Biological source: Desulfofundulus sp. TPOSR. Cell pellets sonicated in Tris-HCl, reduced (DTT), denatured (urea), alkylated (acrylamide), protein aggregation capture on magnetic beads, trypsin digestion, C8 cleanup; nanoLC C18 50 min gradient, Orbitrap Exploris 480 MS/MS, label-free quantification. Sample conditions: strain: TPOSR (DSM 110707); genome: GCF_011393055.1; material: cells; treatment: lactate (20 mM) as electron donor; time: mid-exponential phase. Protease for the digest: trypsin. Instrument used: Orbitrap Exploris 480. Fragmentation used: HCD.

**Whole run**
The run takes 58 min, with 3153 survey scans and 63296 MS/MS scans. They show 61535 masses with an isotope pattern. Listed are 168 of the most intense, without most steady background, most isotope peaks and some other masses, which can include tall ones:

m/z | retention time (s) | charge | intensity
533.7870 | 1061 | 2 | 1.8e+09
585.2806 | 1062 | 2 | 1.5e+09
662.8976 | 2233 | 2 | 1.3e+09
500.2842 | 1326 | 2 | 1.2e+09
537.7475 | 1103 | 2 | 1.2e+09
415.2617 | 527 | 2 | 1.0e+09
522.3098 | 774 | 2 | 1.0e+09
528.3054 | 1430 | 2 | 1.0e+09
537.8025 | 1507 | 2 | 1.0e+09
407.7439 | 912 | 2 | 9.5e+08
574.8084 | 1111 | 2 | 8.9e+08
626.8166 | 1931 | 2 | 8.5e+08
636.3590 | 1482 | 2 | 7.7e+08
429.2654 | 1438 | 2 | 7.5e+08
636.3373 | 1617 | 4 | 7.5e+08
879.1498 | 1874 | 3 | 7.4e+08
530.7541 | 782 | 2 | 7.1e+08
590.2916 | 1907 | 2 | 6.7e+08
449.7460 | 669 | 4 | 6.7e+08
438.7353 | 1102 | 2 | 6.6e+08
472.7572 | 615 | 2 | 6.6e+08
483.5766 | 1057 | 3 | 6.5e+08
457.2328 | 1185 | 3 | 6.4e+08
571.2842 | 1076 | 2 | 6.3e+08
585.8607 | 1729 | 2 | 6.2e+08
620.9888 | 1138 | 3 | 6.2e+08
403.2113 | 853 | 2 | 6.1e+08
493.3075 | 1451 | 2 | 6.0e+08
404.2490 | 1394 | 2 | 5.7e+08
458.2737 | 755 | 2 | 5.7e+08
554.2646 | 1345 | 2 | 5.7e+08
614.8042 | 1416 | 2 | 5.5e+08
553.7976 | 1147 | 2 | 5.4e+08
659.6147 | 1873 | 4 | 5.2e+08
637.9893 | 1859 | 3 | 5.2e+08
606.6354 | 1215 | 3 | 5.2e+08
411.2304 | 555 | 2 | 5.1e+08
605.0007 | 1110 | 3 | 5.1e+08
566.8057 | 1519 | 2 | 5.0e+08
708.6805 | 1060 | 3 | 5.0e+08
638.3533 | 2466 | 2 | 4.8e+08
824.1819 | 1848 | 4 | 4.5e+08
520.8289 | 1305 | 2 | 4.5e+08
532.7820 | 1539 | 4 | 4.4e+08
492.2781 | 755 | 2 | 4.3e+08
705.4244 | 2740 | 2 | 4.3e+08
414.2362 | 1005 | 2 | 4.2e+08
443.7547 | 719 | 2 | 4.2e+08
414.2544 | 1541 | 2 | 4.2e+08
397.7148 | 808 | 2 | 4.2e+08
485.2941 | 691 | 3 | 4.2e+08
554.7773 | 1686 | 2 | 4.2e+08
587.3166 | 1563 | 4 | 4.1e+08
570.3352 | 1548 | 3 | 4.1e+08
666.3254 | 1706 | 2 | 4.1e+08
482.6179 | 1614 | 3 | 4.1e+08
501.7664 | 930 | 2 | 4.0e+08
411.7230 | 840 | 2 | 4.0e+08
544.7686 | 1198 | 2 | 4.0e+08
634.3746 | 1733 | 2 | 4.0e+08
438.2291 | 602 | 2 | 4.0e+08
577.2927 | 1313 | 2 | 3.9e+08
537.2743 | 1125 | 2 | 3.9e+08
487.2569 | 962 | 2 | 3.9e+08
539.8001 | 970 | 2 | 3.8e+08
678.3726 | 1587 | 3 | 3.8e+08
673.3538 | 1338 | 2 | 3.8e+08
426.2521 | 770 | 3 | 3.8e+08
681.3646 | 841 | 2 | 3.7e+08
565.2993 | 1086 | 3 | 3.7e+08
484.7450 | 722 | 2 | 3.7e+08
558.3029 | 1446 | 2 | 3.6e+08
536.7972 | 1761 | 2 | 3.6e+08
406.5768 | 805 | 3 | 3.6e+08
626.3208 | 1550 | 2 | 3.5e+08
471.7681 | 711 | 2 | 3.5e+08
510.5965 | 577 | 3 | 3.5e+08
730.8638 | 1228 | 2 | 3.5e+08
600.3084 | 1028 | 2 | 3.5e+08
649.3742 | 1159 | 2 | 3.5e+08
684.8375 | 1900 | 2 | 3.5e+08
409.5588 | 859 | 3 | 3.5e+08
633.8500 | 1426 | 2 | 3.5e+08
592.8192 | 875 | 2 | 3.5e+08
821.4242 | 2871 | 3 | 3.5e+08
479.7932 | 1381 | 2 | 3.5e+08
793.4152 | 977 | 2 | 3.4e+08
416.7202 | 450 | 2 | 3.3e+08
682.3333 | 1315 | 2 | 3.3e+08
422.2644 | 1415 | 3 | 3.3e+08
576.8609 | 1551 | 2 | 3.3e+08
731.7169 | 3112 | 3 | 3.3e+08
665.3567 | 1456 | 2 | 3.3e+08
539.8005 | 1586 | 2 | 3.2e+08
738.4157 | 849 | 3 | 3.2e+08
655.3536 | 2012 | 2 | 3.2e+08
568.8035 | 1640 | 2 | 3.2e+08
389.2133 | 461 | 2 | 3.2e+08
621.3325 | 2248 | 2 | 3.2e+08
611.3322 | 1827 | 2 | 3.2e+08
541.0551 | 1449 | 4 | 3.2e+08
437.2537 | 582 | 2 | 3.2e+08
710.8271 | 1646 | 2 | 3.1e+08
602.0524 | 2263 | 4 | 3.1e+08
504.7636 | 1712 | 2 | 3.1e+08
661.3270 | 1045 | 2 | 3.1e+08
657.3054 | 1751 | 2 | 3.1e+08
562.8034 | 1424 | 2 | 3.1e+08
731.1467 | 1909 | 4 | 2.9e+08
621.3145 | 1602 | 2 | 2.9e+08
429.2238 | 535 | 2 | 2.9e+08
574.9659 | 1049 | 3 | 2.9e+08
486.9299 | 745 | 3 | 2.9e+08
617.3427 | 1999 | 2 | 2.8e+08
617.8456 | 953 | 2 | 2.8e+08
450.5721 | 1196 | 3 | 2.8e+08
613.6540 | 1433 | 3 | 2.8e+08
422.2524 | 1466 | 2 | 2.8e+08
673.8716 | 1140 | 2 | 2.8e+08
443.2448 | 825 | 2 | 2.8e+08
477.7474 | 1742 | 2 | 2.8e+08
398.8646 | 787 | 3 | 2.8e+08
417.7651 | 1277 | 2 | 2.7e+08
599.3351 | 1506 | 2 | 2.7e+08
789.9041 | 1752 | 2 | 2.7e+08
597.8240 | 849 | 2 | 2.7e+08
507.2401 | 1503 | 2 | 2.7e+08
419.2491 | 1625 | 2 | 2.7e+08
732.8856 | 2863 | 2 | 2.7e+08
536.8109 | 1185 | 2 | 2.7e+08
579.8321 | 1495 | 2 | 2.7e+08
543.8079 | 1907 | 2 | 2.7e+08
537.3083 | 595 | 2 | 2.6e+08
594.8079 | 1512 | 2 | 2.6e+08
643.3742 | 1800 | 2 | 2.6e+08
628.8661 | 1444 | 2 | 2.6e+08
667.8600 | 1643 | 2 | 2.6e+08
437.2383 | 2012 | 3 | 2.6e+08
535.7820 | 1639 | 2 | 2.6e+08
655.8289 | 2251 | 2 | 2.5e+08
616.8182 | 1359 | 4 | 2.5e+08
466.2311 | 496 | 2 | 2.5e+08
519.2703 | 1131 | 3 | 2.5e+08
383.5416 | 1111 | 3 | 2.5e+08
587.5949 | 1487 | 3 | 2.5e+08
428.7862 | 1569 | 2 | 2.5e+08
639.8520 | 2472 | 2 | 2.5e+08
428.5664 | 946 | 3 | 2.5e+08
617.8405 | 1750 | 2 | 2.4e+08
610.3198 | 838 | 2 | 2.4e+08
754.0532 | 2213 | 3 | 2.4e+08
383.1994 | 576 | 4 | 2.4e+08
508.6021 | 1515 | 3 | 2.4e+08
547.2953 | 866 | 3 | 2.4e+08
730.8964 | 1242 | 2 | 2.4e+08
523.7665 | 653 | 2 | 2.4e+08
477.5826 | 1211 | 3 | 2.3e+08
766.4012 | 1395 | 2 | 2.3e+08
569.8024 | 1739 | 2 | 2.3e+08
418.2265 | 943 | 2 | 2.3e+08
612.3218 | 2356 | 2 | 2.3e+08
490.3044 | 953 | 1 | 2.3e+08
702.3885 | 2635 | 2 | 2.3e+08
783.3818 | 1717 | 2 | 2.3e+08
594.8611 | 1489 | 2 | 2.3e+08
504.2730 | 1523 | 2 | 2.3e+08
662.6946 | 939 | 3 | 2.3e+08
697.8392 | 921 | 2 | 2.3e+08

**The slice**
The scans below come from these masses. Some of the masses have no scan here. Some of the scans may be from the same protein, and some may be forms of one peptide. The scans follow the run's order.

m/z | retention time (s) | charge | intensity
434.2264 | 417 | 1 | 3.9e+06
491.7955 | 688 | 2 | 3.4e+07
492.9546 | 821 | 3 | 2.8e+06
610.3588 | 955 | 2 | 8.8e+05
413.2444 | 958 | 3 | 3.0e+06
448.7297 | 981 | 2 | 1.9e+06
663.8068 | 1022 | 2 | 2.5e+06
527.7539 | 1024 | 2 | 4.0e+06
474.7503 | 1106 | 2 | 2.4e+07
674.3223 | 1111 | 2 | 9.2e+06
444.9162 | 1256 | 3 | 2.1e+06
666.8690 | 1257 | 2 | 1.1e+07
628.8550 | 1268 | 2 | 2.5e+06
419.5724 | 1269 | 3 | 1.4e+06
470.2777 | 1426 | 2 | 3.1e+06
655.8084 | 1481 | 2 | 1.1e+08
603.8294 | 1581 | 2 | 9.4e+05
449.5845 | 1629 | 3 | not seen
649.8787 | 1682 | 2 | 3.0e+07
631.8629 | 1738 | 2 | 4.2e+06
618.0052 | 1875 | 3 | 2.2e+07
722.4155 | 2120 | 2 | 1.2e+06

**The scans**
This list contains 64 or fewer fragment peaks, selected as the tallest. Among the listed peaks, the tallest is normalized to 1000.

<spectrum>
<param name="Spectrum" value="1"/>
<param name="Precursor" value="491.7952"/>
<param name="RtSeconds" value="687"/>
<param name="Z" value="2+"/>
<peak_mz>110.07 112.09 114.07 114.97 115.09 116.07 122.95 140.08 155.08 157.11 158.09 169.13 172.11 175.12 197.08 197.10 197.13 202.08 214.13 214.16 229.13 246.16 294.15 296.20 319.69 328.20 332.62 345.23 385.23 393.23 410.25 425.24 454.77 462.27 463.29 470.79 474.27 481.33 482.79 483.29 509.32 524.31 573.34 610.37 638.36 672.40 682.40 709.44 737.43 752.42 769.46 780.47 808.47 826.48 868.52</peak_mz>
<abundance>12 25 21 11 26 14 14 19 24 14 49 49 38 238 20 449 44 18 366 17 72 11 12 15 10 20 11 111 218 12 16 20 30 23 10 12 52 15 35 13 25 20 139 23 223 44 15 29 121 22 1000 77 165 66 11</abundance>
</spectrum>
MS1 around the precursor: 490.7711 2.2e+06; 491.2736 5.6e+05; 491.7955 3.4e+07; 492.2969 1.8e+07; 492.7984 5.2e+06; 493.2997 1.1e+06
Likeliest peptide: GRPVVEVAR (prob. 99%)
Source protein: Thiamine-phosphate synthase (thiE, A0A1M6JLT5, Desulfofundulus thermosubterraneus)
Matched peaks: 112.09 = immonium R-NH3; 157.11 = y1-H2O; 158.09 = y1-NH3; 169.13 = int(PV-CO); 175.12 = y1; 197.10 = b2-NH3; 197.13 = int(PV); 214.13 = b2; 229.13 = y2-NH3; 246.16 = y2; 296.20 = int(PVV); 319.69 = b6(2+); 328.20 = y3-NH3; 345.23 = y3; 385.23 = y7(2+); 393.23 = b4-NH3; 410.25 = b4; 425.24 = int(PVVE); 454.77 = y8-NH3(2+); 463.29 = y8(2+); 474.27 = y4; 481.33 = a5; 482.79 = prec-H2O(2+); 483.29 = prec-NH3(2+); 509.32 = b5; 524.31 = int(PVVEV); 573.34 = y5; 610.37 = a6; 638.36 = b6; 672.40 = y6; 709.44 = a7; 737.43 = b7; 769.46 = y7; 780.47 = a8; 808.47 = b8

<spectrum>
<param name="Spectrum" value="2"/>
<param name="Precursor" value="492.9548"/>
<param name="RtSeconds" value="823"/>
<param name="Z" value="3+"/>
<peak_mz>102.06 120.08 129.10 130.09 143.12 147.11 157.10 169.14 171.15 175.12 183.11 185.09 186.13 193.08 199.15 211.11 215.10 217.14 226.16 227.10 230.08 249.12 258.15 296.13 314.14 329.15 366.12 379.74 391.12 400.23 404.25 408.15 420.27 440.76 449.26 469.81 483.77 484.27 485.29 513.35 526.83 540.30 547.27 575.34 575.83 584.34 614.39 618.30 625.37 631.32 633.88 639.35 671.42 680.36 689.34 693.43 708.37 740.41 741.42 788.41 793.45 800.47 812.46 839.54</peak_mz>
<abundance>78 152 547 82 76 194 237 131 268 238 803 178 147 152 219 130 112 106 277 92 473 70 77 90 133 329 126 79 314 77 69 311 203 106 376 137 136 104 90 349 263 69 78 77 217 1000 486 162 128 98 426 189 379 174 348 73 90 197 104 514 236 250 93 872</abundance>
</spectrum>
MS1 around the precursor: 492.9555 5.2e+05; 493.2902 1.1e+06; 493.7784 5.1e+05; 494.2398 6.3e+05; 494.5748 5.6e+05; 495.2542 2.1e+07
Likeliest peptide: (-18.01)-EVVDNVPKPIKEK (prob. 70%)
Source protein: Large ribosomal subunit protein bL12 (rplL, A0A1M6LZB9, Desulfofundulus thermosubterraneus), if the peptide is right
Matched peaks: 102.06 = immonium E; 129.10 = y1-H2O; 130.09 = y1-NH3; 147.11 = y1; 183.11 = a2; 211.11 = b2; 258.15 = y2-H2O; 329.15 = int(VDN); 404.25 = y3; 420.27 = y7(2+); 469.81 = y8(2+); 526.83 = y9(2+); 575.34 = y10-H2O(2+); 575.83 = y10-NH3(2+); 584.34 = y10(2+); 614.39 = y5; 625.37 = y11-NH3(2+); 633.88 = y11(2+); 693.43 = int(PKPIKE); 839.54 = y7

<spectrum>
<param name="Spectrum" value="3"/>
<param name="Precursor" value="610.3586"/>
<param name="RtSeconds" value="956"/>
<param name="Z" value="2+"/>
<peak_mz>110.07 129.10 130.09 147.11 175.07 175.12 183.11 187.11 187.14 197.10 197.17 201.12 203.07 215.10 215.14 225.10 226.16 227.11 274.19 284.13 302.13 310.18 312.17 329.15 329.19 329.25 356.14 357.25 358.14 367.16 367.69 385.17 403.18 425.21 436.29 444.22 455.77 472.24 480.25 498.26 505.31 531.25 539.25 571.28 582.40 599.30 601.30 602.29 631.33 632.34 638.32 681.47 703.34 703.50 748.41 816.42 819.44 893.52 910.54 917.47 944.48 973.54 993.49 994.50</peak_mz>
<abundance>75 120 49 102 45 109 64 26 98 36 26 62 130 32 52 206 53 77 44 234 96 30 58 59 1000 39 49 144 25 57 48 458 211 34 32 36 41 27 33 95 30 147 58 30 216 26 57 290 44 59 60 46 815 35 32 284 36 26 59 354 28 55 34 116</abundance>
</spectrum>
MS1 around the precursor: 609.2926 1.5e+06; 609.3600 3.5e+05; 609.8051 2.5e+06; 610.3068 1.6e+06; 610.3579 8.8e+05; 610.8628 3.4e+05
Likeliest peptide: (-18.01)-EVVDNVPKPIK (prob. 35%)
Source protein: Large ribosomal subunit protein bL12 (rplL, A0A1M6LZB9, Desulfofundulus thermosubterraneus), if the peptide is right
Matched peaks: 129.10 = y1-H2O; 130.09 = y1-NH3; 147.11 = y1; 183.11 = a2; 310.18 = b3; 357.25 = y3; 425.21 = b4; 455.77 = y8(2+); 505.31 = y9(2+); 539.25 = b5; 582.40 = y5; 638.32 = b6; 681.47 = y6; 893.52 = y8-NH3; 910.54 = y8

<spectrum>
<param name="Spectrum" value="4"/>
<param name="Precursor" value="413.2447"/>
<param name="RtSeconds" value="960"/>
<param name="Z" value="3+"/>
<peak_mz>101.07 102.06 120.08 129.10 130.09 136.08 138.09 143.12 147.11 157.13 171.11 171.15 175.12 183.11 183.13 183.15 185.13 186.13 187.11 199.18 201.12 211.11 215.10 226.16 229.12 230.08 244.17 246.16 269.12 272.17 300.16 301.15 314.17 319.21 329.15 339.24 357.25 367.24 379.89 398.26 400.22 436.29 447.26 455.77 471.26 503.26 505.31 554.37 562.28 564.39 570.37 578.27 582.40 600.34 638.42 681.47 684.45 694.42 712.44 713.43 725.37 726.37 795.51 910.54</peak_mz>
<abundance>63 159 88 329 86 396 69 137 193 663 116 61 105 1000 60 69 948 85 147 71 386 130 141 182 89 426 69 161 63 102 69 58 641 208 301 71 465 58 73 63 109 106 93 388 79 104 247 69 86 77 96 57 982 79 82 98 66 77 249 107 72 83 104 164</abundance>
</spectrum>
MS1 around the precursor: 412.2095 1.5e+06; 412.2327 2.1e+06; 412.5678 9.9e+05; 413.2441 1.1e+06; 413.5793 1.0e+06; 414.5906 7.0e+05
Likeliest peptide: EVVDNVPKPIK (prob. 99%)
Source protein: Large ribosomal subunit protein bL12 (rplL, A0A1M6LZB9, Desulfofundulus thermosubterraneus)
Matched peaks: 102.06 = a1; 129.10 = y1-H2O; 130.09 = y1-NH3; 147.11 = y1; 201.12 = a2; 211.11 = b2-H2O; 229.12 = b2; 314.17 = int(VVD); 329.15 = int(VDN); 339.24 = y3-H2O; 357.25 = y3; 398.26 = y7(2+); 436.29 = int(PKPI); 447.26 = y8-NH3(2+); 455.77 = y8(2+); 505.31 = y9(2+); 582.40 = y5; 681.47 = y6; 795.51 = y7; 910.54 = y8

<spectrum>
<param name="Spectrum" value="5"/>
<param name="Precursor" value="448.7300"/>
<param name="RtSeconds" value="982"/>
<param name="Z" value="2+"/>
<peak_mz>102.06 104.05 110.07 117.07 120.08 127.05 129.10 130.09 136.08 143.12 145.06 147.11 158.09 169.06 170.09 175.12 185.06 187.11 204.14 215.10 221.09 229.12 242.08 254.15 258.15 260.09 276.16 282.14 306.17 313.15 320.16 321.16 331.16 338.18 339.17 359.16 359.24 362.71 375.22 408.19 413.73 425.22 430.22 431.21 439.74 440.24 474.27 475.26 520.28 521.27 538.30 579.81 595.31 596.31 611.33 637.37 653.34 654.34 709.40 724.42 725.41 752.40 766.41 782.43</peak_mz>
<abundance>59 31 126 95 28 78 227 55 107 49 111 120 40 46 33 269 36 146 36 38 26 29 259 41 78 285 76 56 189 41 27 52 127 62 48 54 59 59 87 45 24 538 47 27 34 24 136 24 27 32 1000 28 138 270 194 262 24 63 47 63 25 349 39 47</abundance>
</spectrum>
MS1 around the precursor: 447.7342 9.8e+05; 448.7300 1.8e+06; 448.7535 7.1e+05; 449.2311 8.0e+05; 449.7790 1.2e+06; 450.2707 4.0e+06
Likeliest peptide: GSDVISYR (prob. 99%)
Source protein: Mini-ribonuclease 3 (mrnC, A0A1M6G3L5, Desulfofundulus thermosubterraneus)
Matched peaks: 117.07 = a2; 127.05 = b2-H2O; 136.08 = immonium Y; 145.06 = b2; 158.09 = y1-NH3; 175.12 = y1; 187.11 = int(DV-CO); 215.10 = int(DV); 242.08 = b3-H2O; 260.09 = b3; 321.16 = y2-NH3; 331.16 = a4; 338.18 = y2; 359.16 = b4; 408.19 = y3-NH3; 425.22 = y3; 521.27 = y4-NH3; 538.30 = y4; 637.37 = y5; 752.40 = y6

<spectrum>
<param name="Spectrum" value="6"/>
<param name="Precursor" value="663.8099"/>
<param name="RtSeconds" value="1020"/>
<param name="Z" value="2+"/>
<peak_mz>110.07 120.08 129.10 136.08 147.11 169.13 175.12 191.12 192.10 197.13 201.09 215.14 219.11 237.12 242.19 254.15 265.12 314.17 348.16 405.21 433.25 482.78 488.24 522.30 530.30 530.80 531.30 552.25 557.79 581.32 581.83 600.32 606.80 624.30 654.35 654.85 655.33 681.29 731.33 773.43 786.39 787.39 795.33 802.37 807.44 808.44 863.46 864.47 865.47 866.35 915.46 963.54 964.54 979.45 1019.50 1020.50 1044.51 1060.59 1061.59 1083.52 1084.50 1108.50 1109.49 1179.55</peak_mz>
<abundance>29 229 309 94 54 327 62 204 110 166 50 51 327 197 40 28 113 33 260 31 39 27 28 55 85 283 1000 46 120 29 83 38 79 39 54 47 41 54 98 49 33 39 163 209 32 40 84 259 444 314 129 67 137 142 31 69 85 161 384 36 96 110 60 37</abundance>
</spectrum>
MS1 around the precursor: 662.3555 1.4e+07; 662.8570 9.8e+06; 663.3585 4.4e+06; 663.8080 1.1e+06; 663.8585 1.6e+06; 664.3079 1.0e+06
Likeliest peptide: FAEIANEM(+15.99)TER (prob. 99%)
Source protein: F420-non-reducing hydrogenase subunit D (SAMN02745219_00966, A0A1M6DMG7, Desulfofundulus thermosubterraneus)
Matched peaks: 120.08 = immonium F; 175.12 = y1; 191.12 = a2; 219.11 = b2; 314.17 = int(AEI); 348.16 = b3; 405.21 = y3; 552.25 = y4; 681.29 = y5; 731.33 = y6-CH4SO; 795.33 = y6; 802.37 = y7-CH4SO; 915.46 = y8-CH4SO; 979.45 = y8; 1044.51 = y9-CH4SO; 1108.50 = y9; 1179.55 = y10

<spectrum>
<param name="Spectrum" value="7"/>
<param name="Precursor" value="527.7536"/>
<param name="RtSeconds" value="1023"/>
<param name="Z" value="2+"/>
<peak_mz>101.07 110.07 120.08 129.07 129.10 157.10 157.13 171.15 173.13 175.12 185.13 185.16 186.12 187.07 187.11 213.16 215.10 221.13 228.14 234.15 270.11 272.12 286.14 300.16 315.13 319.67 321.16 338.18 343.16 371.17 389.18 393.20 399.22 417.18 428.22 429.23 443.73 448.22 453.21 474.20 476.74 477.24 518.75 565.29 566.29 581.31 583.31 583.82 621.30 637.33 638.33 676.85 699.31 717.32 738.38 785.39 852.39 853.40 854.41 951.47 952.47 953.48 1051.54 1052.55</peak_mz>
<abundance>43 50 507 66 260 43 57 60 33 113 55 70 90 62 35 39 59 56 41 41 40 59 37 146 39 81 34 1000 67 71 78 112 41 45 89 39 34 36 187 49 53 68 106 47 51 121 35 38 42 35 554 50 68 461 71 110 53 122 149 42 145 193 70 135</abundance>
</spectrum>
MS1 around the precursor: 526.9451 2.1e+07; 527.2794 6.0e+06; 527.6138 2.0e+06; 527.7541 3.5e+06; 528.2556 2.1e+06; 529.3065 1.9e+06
Likeliest peptide: (-17.03)-QGTFGKDYR (prob. 99%)
Source protein: Type I-B CRISPR-associated protein Cas7/Csh2 (cas7b, A0A6N7ITF1, Desulfofundulus thermobenzoicus)
Matched peaks: 101.07 = immonium Q; 120.08 = immonium F; 175.12 = y1; 186.12 = int(GK); 270.11 = b3; 319.67 = y5(2+); 321.16 = y2-NH3; 338.18 = y2; 389.18 = a4; 393.20 = y6(2+); 417.18 = b4; 443.73 = y7(2+); 448.22 = int(FGKD); 453.21 = y3; 474.20 = b5; 518.75 = prec-H2O(2+); 581.31 = y4; 621.30 = y5-NH3; 638.33 = y5; 699.31 = b7-H2O; 717.32 = b7; 785.39 = y6
Likely co-fragmented peptide: AGVDAIVVDTAHGHSK (3+, m/z 526.28): 129.07 = b2; 228.14 = b3; 234.15 = y2; 343.16 = b4; 565.29 = y5; 852.39 = y8; 951.47 = y9

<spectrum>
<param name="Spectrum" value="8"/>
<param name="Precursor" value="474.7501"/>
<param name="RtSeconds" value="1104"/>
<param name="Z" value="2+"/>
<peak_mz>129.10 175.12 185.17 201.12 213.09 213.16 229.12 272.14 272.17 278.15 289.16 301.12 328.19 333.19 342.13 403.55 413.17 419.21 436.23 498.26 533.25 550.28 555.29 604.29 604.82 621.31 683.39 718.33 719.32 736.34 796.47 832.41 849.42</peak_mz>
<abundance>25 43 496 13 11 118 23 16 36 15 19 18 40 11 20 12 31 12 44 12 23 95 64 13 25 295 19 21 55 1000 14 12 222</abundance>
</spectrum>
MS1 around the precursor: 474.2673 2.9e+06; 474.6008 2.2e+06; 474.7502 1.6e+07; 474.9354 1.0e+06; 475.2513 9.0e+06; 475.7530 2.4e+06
Likeliest peptide: VLDANFNR (prob. 99%)
Source protein: Thiamine-phosphate synthase (thiE, A0A1M6JLT5, Desulfofundulus thermosubterraneus)
Matched peaks: 175.12 = y1; 185.17 = a2; 201.12 = int(LD-CO); 213.16 = b2; 229.12 = int(LD); 272.14 = y2-NH3; 289.16 = y2; 301.12 = int(DAN); 328.19 = b3; 419.21 = y3-NH3; 436.23 = y3; 533.25 = y4-NH3; 550.28 = y4; 604.29 = y5-NH3; 621.31 = y5; 718.33 = y6-H2O; 719.32 = y6-NH3; 736.34 = y6; 849.42 = y7

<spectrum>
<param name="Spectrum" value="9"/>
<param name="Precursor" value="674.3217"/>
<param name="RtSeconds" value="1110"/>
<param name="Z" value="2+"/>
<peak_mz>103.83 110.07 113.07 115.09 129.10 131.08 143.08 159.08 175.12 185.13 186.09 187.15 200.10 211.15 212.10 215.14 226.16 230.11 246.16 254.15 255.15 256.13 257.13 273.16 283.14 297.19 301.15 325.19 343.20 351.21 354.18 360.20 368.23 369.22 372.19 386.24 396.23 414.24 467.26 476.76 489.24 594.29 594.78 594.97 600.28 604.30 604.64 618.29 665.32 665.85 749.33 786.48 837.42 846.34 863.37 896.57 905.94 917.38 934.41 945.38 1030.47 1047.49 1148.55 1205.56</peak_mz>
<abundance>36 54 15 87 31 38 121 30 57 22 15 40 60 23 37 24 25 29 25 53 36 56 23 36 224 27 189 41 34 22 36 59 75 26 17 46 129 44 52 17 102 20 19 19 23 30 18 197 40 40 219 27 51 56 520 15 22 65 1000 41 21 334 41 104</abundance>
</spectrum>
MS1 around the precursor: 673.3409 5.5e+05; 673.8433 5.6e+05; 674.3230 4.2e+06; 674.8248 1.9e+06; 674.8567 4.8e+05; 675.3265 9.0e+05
Likeliest peptide: unassigned

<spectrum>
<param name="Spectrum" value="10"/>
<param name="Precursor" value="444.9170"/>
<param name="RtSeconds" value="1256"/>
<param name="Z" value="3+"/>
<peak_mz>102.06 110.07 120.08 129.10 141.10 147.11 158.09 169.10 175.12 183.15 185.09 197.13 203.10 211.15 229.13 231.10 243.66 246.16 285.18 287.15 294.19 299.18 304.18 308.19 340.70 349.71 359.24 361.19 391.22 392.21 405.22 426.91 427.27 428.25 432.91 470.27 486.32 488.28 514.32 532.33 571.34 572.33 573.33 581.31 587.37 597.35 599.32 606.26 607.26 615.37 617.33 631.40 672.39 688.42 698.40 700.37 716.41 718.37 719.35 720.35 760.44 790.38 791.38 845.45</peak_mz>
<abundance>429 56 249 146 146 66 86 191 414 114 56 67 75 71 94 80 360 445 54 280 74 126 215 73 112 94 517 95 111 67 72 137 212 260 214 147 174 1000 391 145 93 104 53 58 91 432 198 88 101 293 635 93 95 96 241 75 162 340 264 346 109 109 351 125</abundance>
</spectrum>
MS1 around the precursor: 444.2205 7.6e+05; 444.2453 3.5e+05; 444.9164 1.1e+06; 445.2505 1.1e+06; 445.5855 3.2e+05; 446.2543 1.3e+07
Likeliest peptide: FRPLTTEEIAR (prob. 99%)
Source protein: dTTP/UTP pyrophosphatase (SAMN02745219_01496, A0A1M6FK10, Desulfofundulus thermosubterraneus)
Matched peaks: 102.06 = immonium E; 120.08 = immonium F; 158.09 = y1-NH3; 175.12 = y1; 183.15 = int(PL-CO); 185.09 = int(TT-H2O); 203.10 = int(TT); 211.15 = int(PL); 229.13 = y2-NH3; 231.10 = int(TE); 246.16 = y2; 287.15 = b2-NH3; 299.18 = b5-H2O(2+); 304.18 = b2; 308.19 = b5(2+); 349.71 = b6-H2O(2+); 359.24 = y3; 470.27 = y4-H2O; 486.32 = a4; 488.28 = y4; 514.32 = b4; 587.37 = a5; 597.35 = b5-H2O; 599.32 = y5-H2O; 615.37 = b5; 617.33 = y5; 688.42 = a6; 698.40 = b6-H2O; 700.37 = y6-H2O; 716.41 = b6; 718.37 = y6; 845.45 = b7

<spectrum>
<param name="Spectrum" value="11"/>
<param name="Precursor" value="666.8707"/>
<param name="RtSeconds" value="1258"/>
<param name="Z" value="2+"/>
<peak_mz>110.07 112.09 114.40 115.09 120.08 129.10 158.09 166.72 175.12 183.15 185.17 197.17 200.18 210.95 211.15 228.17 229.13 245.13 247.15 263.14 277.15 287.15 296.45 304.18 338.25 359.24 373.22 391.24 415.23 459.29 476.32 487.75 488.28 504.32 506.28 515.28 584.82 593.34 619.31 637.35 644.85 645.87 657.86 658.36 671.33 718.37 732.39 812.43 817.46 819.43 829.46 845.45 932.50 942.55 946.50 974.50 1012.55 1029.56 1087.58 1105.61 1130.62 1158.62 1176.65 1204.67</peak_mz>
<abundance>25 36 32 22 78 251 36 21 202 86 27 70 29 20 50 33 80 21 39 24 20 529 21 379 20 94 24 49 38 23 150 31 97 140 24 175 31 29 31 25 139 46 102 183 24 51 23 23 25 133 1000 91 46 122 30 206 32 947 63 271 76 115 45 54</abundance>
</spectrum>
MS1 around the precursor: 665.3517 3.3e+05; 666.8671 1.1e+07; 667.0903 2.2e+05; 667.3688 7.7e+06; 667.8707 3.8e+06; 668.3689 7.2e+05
Same neutral mass as scan 10, in a different charge state and at about the same time. The peaks in common include scan 10's b2, b7, y1, y3, y4 and y6.
Likeliest peptide: FRPLTTEEIAR (prob. 99%)
Source protein: dTTP/UTP pyrophosphatase (SAMN02745219_01496, A0A1M6FK10, Desulfofundulus thermosubterraneus)
Matched peaks: 112.09 = immonium R-NH3; 120.08 = immonium F; 158.09 = y1-NH3; 175.12 = y1; 183.15 = int(PL-CO); 211.15 = int(PL); 229.13 = y2-NH3; 287.15 = b2-NH3; 304.18 = b2; 359.24 = y3; 487.75 = b8(2+); 488.28 = y4; 506.28 = y9-H2O(2+); 515.28 = y9(2+); 584.82 = y10-NH3(2+); 593.34 = y10(2+); 657.86 = prec-H2O(2+); 658.36 = prec-NH3(2+); 671.33 = int(PLTTEE); 718.37 = y6; 817.46 = a7; 819.43 = y7; 845.45 = b7; 932.50 = y8; 946.50 = a8; 974.50 = b8; 1012.55 = y9-NH3; 1029.56 = y9; 1087.58 = b9; 1130.62 = a10; 1158.62 = b10
Likely co-fragmented peptide: KVYIPLASTANR (2+, m/z 666.89): 228.17 = b2; 391.24 = b3; 504.32 = b4; 829.46 = y8; 1105.61 = y10; 1204.67 = y11

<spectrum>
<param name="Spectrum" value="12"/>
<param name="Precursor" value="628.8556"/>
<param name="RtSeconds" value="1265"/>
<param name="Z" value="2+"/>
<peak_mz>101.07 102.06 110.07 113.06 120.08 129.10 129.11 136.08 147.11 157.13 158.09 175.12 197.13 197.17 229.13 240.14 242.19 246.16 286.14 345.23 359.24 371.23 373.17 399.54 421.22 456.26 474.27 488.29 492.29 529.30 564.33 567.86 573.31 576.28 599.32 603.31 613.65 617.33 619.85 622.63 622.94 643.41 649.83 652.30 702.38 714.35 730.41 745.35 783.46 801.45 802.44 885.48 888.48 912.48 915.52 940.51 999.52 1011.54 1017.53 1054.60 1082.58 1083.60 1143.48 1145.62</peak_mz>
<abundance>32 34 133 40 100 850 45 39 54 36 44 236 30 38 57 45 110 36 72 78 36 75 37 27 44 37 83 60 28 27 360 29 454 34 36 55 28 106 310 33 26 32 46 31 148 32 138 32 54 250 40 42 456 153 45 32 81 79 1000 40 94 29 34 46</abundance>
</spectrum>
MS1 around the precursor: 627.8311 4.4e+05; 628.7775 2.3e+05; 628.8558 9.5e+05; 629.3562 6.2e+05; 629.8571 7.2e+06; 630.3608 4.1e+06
Likeliest peptide: EGLRVVEEVAR (prob. 99%)
Source protein: Thiamine-phosphate synthase (thiE, A0A1M6JLT5, Desulfofundulus thermosubterraneus)
Matched peaks: 102.06 = a1; 129.11 = immonium R; 158.09 = y1-NH3; 175.12 = y1; 229.13 = y2-NH3; 246.16 = y2; 345.23 = y3; 456.26 = b4; 474.27 = y4; 564.33 = y10(2+); 603.31 = y5; 619.85 = prec-H2O(2+); 702.38 = y6; 801.45 = y7; 912.48 = b8; 940.51 = y8-NH3; 1011.54 = b9; 1054.60 = a10; 1082.58 = b10

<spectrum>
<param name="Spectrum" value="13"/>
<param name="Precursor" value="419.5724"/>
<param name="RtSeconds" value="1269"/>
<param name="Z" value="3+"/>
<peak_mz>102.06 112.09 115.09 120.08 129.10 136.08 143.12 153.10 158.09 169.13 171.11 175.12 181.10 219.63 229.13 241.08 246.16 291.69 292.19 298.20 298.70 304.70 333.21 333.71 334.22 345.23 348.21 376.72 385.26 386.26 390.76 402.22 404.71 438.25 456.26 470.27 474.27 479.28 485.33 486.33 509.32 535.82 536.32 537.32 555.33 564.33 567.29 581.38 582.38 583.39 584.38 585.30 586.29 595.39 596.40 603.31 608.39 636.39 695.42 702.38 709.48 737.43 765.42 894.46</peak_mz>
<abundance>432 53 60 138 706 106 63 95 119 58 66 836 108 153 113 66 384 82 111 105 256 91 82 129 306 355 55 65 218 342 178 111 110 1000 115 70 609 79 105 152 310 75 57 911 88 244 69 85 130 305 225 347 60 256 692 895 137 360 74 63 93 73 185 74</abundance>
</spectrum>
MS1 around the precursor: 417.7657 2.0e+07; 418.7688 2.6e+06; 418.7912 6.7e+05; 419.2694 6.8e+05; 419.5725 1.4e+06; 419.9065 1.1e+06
Same neutral mass as scan 12, in a different charge state and at about the same time. Recurring here: that scan's b4, y1, y2, y3, y4, y5, y6 and y10(2+).
Likeliest peptide: EGLRVVEEVAR (prob. 99%)
Source protein: Thiamine-phosphate synthase (thiE, A0A1M6JLT5, Desulfofundulus thermosubterraneus)
Matched peaks: 102.06 = a1; 112.09 = immonium R-NH3; 143.12 = int(GL-CO); 158.09 = y1-NH3; 171.11 = int(GL); 175.12 = y1; 219.63 = b4-H2O(2+); 229.13 = y2-NH3; 246.16 = y2; 345.23 = y3; 438.25 = b4-H2O; 456.26 = b4; 470.27 = y8-H2O(2+); 474.27 = y4; 479.28 = y8(2+); 535.82 = y9(2+); 537.32 = b5-H2O; 555.33 = b5; 564.33 = y10(2+); 585.30 = y5-H2O; 603.31 = y5; 636.39 = b6-H2O; 702.38 = y6; 765.42 = b7-H2O

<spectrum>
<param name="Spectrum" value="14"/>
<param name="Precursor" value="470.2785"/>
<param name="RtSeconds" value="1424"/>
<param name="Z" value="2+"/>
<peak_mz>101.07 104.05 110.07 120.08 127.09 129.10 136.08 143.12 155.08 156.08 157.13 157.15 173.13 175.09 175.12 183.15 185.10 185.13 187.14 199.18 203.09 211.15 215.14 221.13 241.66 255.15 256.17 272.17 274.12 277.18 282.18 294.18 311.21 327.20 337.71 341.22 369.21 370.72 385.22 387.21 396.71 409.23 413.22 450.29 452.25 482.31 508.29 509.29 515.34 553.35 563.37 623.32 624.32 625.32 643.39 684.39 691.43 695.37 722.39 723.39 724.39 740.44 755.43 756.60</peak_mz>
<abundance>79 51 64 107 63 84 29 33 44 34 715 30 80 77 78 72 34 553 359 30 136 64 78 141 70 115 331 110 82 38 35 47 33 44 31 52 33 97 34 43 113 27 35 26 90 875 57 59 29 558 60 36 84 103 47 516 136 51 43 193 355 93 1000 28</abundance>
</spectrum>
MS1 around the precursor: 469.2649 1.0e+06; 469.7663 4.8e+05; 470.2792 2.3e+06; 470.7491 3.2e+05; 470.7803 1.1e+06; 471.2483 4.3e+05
Likeliest peptide: ALAMAPIPR (prob. 99%)
Source protein: Acetyltransferase (SAMN02745219_02323, A0A1M6IHG4, Desulfofundulus thermosubterraneus)
Matched peaks: 104.05 = immonium M; 157.13 = a2; 175.09 = int(AM-CO); 175.12 = y1; 183.15 = int(PI-CO); 185.13 = b2; 203.09 = int(AM); 211.15 = int(PI); 241.66 = y4(2+); 255.15 = y2-NH3; 256.17 = b3; 272.17 = y2; 274.12 = int(AMA); 277.18 = y5(2+); 282.18 = int(API); 387.21 = b4; 413.22 = int(MAPI); 482.31 = y4; 553.35 = y5; 684.39 = y6; 755.43 = y7

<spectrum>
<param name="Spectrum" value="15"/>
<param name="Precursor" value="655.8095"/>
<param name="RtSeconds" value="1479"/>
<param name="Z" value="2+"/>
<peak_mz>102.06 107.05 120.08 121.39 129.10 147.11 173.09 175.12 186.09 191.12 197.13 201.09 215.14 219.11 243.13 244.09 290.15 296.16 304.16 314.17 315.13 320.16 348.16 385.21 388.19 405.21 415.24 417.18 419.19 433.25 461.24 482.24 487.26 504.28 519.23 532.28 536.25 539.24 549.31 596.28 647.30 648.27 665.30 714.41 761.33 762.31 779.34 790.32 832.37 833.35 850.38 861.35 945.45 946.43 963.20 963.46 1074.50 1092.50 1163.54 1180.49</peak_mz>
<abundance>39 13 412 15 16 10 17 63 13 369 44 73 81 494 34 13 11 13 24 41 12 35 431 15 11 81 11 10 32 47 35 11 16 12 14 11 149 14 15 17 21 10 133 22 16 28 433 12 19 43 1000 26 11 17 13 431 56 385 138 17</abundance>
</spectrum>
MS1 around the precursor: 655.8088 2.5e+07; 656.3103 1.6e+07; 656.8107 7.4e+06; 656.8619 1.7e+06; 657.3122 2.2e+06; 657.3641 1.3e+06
Relative to scan 6, this peptide measures about 16.00 Da lighter. Shared peaks include scan 6's b2, b3, y1 and y3. Shifted by that mass: that scan's y4 to 536.25, y5 to 665.30, y6 to 779.34, y8 to 963.46, y9 to 1092.50.
Likeliest peptide: FAEIANEMTER (prob. 99%)
Source protein: F420-non-reducing hydrogenase subunit D (SAMN02745219_00966, A0A1M6DMG7, Desulfofundulus thermosubterraneus)
Matched peaks: 102.06 = immonium E; 120.08 = immonium F; 173.09 = int(AE-CO); 175.12 = y1; 186.09 = int(AN); 191.12 = a2; 201.09 = int(AE); 215.14 = int(EI-CO); 219.11 = b2; 243.13 = int(EI); 244.09 = int(NE); 296.16 = int(AEI-H2O); 304.16 = y2; 314.17 = int(AEI); 315.13 = int(ANE); 320.16 = a3; 348.16 = b3; 385.21 = int(AEIA); 388.19 = y3-NH3; 405.21 = y3; 417.18 = y7-NH3(2+); 433.25 = a4; 461.24 = b4; 482.24 = y8(2+); 504.28 = a5; 519.23 = y4-NH3; 532.28 = b5; 536.25 = y4; 647.30 = prec-NH3(2+); 648.27 = y5-NH3; 665.30 = y5; 761.33 = y6-H2O; 762.31 = y6-NH3; 779.34 = y6; 832.37 = y7-H2O; 833.35 = y7-NH3; 850.38 = y7; 945.45 = y8-H2O; 946.43 = y8-NH3; 963.46 = y8; 1074.50 = y9-H2O; 1092.50 = y9; 1163.54 = y10

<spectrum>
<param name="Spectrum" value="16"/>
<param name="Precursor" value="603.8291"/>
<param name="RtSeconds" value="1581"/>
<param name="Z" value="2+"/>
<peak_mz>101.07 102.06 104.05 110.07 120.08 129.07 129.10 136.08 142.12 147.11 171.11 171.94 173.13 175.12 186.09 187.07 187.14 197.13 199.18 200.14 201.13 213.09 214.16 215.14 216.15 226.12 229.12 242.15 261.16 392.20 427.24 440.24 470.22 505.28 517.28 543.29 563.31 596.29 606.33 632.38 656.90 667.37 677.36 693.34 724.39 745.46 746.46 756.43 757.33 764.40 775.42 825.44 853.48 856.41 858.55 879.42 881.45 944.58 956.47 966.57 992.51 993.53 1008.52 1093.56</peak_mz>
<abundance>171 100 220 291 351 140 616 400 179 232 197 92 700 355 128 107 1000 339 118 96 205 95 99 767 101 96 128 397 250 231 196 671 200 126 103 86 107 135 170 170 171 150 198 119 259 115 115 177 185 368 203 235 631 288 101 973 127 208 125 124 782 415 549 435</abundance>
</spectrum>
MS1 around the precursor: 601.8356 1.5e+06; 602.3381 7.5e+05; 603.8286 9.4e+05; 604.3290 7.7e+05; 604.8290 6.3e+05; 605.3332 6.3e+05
Likeliest peptide: ITIDSATLMNK (prob. 99%)
Source protein: 1-deoxy-D-xylulose 5-phosphate reductoisomerase (dxr, A0A6N7ISN3, Desulfofundulus thermobenzoicus)
Matched peaks: 104.05 = immonium M; 129.10 = y1-H2O; 147.11 = y1; 187.14 = a2; 197.13 = b2-H2O; 215.14 = b2; 261.16 = y2; 392.20 = y3; 505.28 = y4; 606.33 = y5; 677.36 = y6; 764.40 = y7; 879.42 = y8; 992.51 = y9; 1093.56 = y10
Likely co-fragmented peptide: YPHMDIVMTGNIGAHR (3+, m/z 604.63): 175.12 = y1; 440.24 = y4; 667.37 = y6; 825.44 = y8; 956.47 = y9

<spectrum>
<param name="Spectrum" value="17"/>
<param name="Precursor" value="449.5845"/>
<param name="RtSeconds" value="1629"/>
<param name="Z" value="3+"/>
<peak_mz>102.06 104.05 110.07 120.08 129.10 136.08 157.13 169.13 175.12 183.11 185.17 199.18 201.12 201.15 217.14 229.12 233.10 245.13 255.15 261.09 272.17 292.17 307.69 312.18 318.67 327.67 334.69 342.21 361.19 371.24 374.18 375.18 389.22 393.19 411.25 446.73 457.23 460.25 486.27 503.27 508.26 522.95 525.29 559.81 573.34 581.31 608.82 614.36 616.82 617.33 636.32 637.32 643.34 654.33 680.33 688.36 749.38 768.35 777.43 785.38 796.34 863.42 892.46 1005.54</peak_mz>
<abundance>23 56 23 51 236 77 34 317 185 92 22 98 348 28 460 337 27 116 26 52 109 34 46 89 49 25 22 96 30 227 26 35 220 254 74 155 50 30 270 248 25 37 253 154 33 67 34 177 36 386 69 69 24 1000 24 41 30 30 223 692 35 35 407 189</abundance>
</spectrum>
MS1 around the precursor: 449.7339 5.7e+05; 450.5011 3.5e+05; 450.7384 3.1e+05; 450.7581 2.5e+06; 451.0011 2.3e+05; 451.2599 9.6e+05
Likeliest peptide: IDIIDYKDVPR (prob. 99%)
Source protein: Small ribosomal subunit protein bS18 (rpsR, A0A1M6D4E3, Desulfofundulus thermosubterraneus)
Matched peaks: 136.08 = immonium Y; 175.12 = y1; 201.12 = a2; 229.12 = b2; 255.15 = y2-NH3; 272.17 = y2; 292.17 = int(YK); 307.69 = y5(2+); 342.21 = b3; 371.24 = y3; 389.22 = y6(2+); 446.73 = y7(2+); 457.23 = int(DIID); 486.27 = y4; 503.27 = y8(2+); 559.81 = y9(2+); 608.82 = y10-NH3(2+); 614.36 = y5; 617.33 = y10(2+); 777.43 = y6; 892.46 = y7; 1005.54 = y8

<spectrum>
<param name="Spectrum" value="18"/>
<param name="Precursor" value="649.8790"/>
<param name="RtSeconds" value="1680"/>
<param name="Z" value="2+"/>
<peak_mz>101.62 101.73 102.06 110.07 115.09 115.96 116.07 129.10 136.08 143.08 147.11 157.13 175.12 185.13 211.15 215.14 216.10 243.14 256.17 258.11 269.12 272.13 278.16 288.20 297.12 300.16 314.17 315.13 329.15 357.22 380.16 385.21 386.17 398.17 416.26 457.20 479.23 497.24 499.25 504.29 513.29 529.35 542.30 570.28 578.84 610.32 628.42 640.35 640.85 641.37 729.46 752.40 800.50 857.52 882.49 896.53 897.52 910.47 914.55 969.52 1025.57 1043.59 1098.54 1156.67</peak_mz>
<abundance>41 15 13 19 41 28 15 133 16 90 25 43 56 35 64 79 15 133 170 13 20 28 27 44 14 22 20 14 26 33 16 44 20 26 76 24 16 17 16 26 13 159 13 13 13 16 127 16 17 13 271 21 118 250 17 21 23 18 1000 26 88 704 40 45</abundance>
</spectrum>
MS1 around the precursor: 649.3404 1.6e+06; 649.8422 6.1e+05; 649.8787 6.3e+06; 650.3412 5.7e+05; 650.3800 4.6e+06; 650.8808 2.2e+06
Likeliest peptide: AAIEGGATVIQLR (prob. 99%)
Source protein: Thiamine-phosphate synthase (thiE, A0A1M6JLT5, Desulfofundulus thermosubterraneus)
Matched peaks: 102.06 = immonium E; 115.09 = a2; 143.08 = b2; 157.13 = int(AI-CO); 175.12 = y1; 185.13 = int(AI); 215.14 = int(IE-CO); 243.14 = int(IE); 256.17 = b3; 288.20 = y2; 300.16 = int(IEG); 314.17 = int(AIE); 315.13 = int(EGGA); 357.22 = a4; 385.21 = b4; 416.26 = y3; 499.25 = b6; 513.29 = y10-H2O(2+); 529.35 = y4; 578.84 = y11(2+); 628.42 = y5; 729.46 = y6; 752.40 = b9-H2O; 800.50 = y7; 857.52 = y8; 896.53 = y9-H2O; 897.52 = y9-NH3; 914.55 = y9; 1025.57 = y10-H2O; 1043.59 = y10; 1156.67 = y11

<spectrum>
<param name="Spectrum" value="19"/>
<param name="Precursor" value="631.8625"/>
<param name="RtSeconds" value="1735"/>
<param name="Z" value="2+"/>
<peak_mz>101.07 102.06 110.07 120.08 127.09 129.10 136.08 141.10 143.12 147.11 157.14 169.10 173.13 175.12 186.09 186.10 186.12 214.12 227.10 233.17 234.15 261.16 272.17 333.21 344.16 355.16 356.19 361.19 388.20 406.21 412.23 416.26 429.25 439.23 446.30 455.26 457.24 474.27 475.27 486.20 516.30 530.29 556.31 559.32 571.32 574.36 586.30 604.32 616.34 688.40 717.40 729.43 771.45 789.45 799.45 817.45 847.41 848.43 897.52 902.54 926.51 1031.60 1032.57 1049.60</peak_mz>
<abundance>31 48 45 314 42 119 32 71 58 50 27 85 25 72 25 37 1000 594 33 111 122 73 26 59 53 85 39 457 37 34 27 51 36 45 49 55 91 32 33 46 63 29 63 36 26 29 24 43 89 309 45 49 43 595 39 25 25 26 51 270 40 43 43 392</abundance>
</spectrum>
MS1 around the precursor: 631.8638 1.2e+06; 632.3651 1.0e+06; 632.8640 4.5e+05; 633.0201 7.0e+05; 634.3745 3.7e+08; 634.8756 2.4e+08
Likeliest peptide: NVFLTGGGALVSK (prob. 99%)
Source protein: DUF2922 domain-containing protein (SAMN02745219_02187, A0A1M6I1Y4, Desulfofundulus thermosubterraneus)
Matched peaks: 120.08 = immonium F; 129.10 = y1-H2O; 147.11 = y1; 186.12 = a2; 214.12 = b2; 233.17 = int(FL-CO); 234.15 = y2; 261.16 = int(FL); 333.21 = y3; 344.16 = b3-NH3; 361.19 = b3; 446.30 = y4; 457.24 = b4-NH3; 474.27 = b4; 516.30 = y11-H2O(2+); 574.36 = y6; 688.40 = y8; 771.45 = y9-H2O; 789.45 = y9; 902.54 = y10; 1031.60 = y11-H2O; 1032.57 = y11-NH3; 1049.60 = y11

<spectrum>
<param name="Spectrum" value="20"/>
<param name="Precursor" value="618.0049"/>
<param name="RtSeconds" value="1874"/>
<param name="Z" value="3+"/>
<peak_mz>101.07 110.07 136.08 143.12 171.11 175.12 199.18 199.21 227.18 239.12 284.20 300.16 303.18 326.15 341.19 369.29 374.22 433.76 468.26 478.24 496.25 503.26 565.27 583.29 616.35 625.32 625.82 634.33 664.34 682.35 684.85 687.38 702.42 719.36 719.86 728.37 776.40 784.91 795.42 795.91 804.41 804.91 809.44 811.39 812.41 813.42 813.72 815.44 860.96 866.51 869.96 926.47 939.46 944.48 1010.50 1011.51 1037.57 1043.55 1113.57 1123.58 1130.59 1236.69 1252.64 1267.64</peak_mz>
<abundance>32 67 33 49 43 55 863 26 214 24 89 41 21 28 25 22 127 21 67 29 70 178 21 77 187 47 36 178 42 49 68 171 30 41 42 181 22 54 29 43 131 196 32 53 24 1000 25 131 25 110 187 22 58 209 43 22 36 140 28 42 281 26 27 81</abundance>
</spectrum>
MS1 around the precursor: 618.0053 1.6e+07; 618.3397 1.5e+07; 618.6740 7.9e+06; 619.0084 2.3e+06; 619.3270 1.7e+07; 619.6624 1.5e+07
Likeliest peptide: IIGISTHSVEQALEAQR (prob. 99%)
Source protein: Thiamine-phosphate synthase (thiE, A0A1M6JLT5, Desulfofundulus thermosubterraneus)
Matched peaks: 101.07 = immonium Q; 110.07 = immonium H; 143.12 = int(IG-CO); 171.11 = int(IG); 175.12 = y1; 199.18 = a2; 227.18 = b2; 239.12 = int(TH); 284.20 = b3; 303.18 = y2; 326.15 = int(STH); 374.22 = y3; 503.26 = y4; 616.35 = y5; 625.32 = y11-H2O(2+); 625.82 = y11-NH3(2+); 634.33 = y11(2+); 684.85 = y12(2+); 687.38 = y6; 719.36 = y13-H2O(2+); 719.86 = y13-NH3(2+); 728.37 = y13(2+); 776.40 = y14-NH3(2+); 784.91 = y14(2+); 804.41 = y15-H2O(2+); 804.91 = y15-NH3(2+); 813.42 = y15(2+); 815.44 = y7; 860.96 = y16-H2O(2+); 869.96 = y16(2+); 926.47 = y8-H2O; 944.48 = y8; 1037.57 = b10; 1043.55 = y9; 1113.57 = y10-NH3; 1130.59 = y10; 1267.64 = y11

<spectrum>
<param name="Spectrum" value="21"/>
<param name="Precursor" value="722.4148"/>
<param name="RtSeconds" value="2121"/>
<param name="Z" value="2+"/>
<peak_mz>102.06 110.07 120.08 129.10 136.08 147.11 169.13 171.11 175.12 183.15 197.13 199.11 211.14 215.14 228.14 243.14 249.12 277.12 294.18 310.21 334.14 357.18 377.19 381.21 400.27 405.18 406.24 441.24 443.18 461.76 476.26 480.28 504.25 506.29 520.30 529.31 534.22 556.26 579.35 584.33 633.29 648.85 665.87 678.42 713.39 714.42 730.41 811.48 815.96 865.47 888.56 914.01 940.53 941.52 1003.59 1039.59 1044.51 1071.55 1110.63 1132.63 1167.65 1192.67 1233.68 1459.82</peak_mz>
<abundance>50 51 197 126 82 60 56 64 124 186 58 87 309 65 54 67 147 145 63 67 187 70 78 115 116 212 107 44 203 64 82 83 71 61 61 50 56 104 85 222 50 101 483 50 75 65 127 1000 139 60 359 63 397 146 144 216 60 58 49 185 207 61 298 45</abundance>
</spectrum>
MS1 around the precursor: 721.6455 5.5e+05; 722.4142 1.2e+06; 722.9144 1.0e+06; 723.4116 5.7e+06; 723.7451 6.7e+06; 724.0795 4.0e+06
Likeliest peptide: LPTEDPIVVVSFK (prob. 99%)
Source protein: Flagellar motor switch protein FliN/FliY (SAMN02745219_01557, A0A1M6FUP9, Desulfofundulus thermosubterraneus)
Matched peaks: 102.06 = immonium E; 120.08 = immonium F; 129.10 = y1-H2O; 147.11 = y1; 183.15 = a2; 211.14 = b2; 294.18 = y2; 310.21 = int(PIV); 381.21 = y3; 441.24 = b4; 443.18 = int(PTED); 480.28 = y4; 556.26 = b5; 579.35 = y5; 665.87 = y12(2+); 678.42 = y6; 865.47 = b8; 888.56 = y8; 1003.59 = y9; 1132.63 = y10; 1233.68 = y11

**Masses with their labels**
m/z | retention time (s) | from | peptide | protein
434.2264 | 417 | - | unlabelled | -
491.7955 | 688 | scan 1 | GRPVVEVAR | thiE
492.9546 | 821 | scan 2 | (-18.01)-EVVDNVPKPIKEK (uncertain) | rplL, if the peptide is right
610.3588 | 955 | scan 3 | (-18.01)-EVVDNVPKPIK (only a guess) | rplL, if the peptide is right
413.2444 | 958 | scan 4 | EVVDNVPKPIK | rplL
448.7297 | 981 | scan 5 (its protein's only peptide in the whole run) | GSDVISYR | mrnC (rests on one peptide)
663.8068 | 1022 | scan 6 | FAEIANEM(+15.99)TER | F420-non-reducing hydrogenase subunit D (A0A1M6DMG7)
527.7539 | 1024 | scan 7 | (-17.03)-QGTFGKDYR | cas7b
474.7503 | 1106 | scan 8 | VLDANFNR | thiE
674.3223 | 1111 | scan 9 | unlabelled | -
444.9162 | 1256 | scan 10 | FRPLTTEEIAR | dTTP/UTP pyrophosphatase (A0A1M6FK10)
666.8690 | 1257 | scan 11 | FRPLTTEEIAR | dTTP/UTP pyrophosphatase (A0A1M6FK10)
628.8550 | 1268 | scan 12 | EGLRVVEEVAR | thiE
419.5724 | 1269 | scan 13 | EGLRVVEEVAR | thiE
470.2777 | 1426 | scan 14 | ALAMAPIPR | Acetyltransferase (A0A1M6IHG4)
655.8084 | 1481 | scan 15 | FAEIANEMTER | F420-non-reducing hydrogenase subunit D (A0A1M6DMG7)
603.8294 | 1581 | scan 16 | ITIDSATLMNK | dxr
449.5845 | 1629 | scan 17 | IDIIDYKDVPR | rpsR
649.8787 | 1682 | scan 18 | AAIEGGATVIQLR | thiE
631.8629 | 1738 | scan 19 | NVFLTGGGALVSK | DUF2922 domain-containing protein (A0A1M6I1Y4)
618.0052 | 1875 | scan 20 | IIGISTHSVEQALEAQR | thiE
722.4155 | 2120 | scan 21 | LPTEDPIVVVSFK | Flagellar motor switch protein FliN/FliY (A0A1M6FUP9)

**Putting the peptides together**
- Scans 1, 8, 12, 13, 18 and 20: 5 peptides of Thiamine-phosphate synthase (thiE, A0A1M6JLT5, Desulfofundulus thermosubterraneus). These scans cover residues 66-73, 76-86, 226-247 and 312-328 of its 421 residues.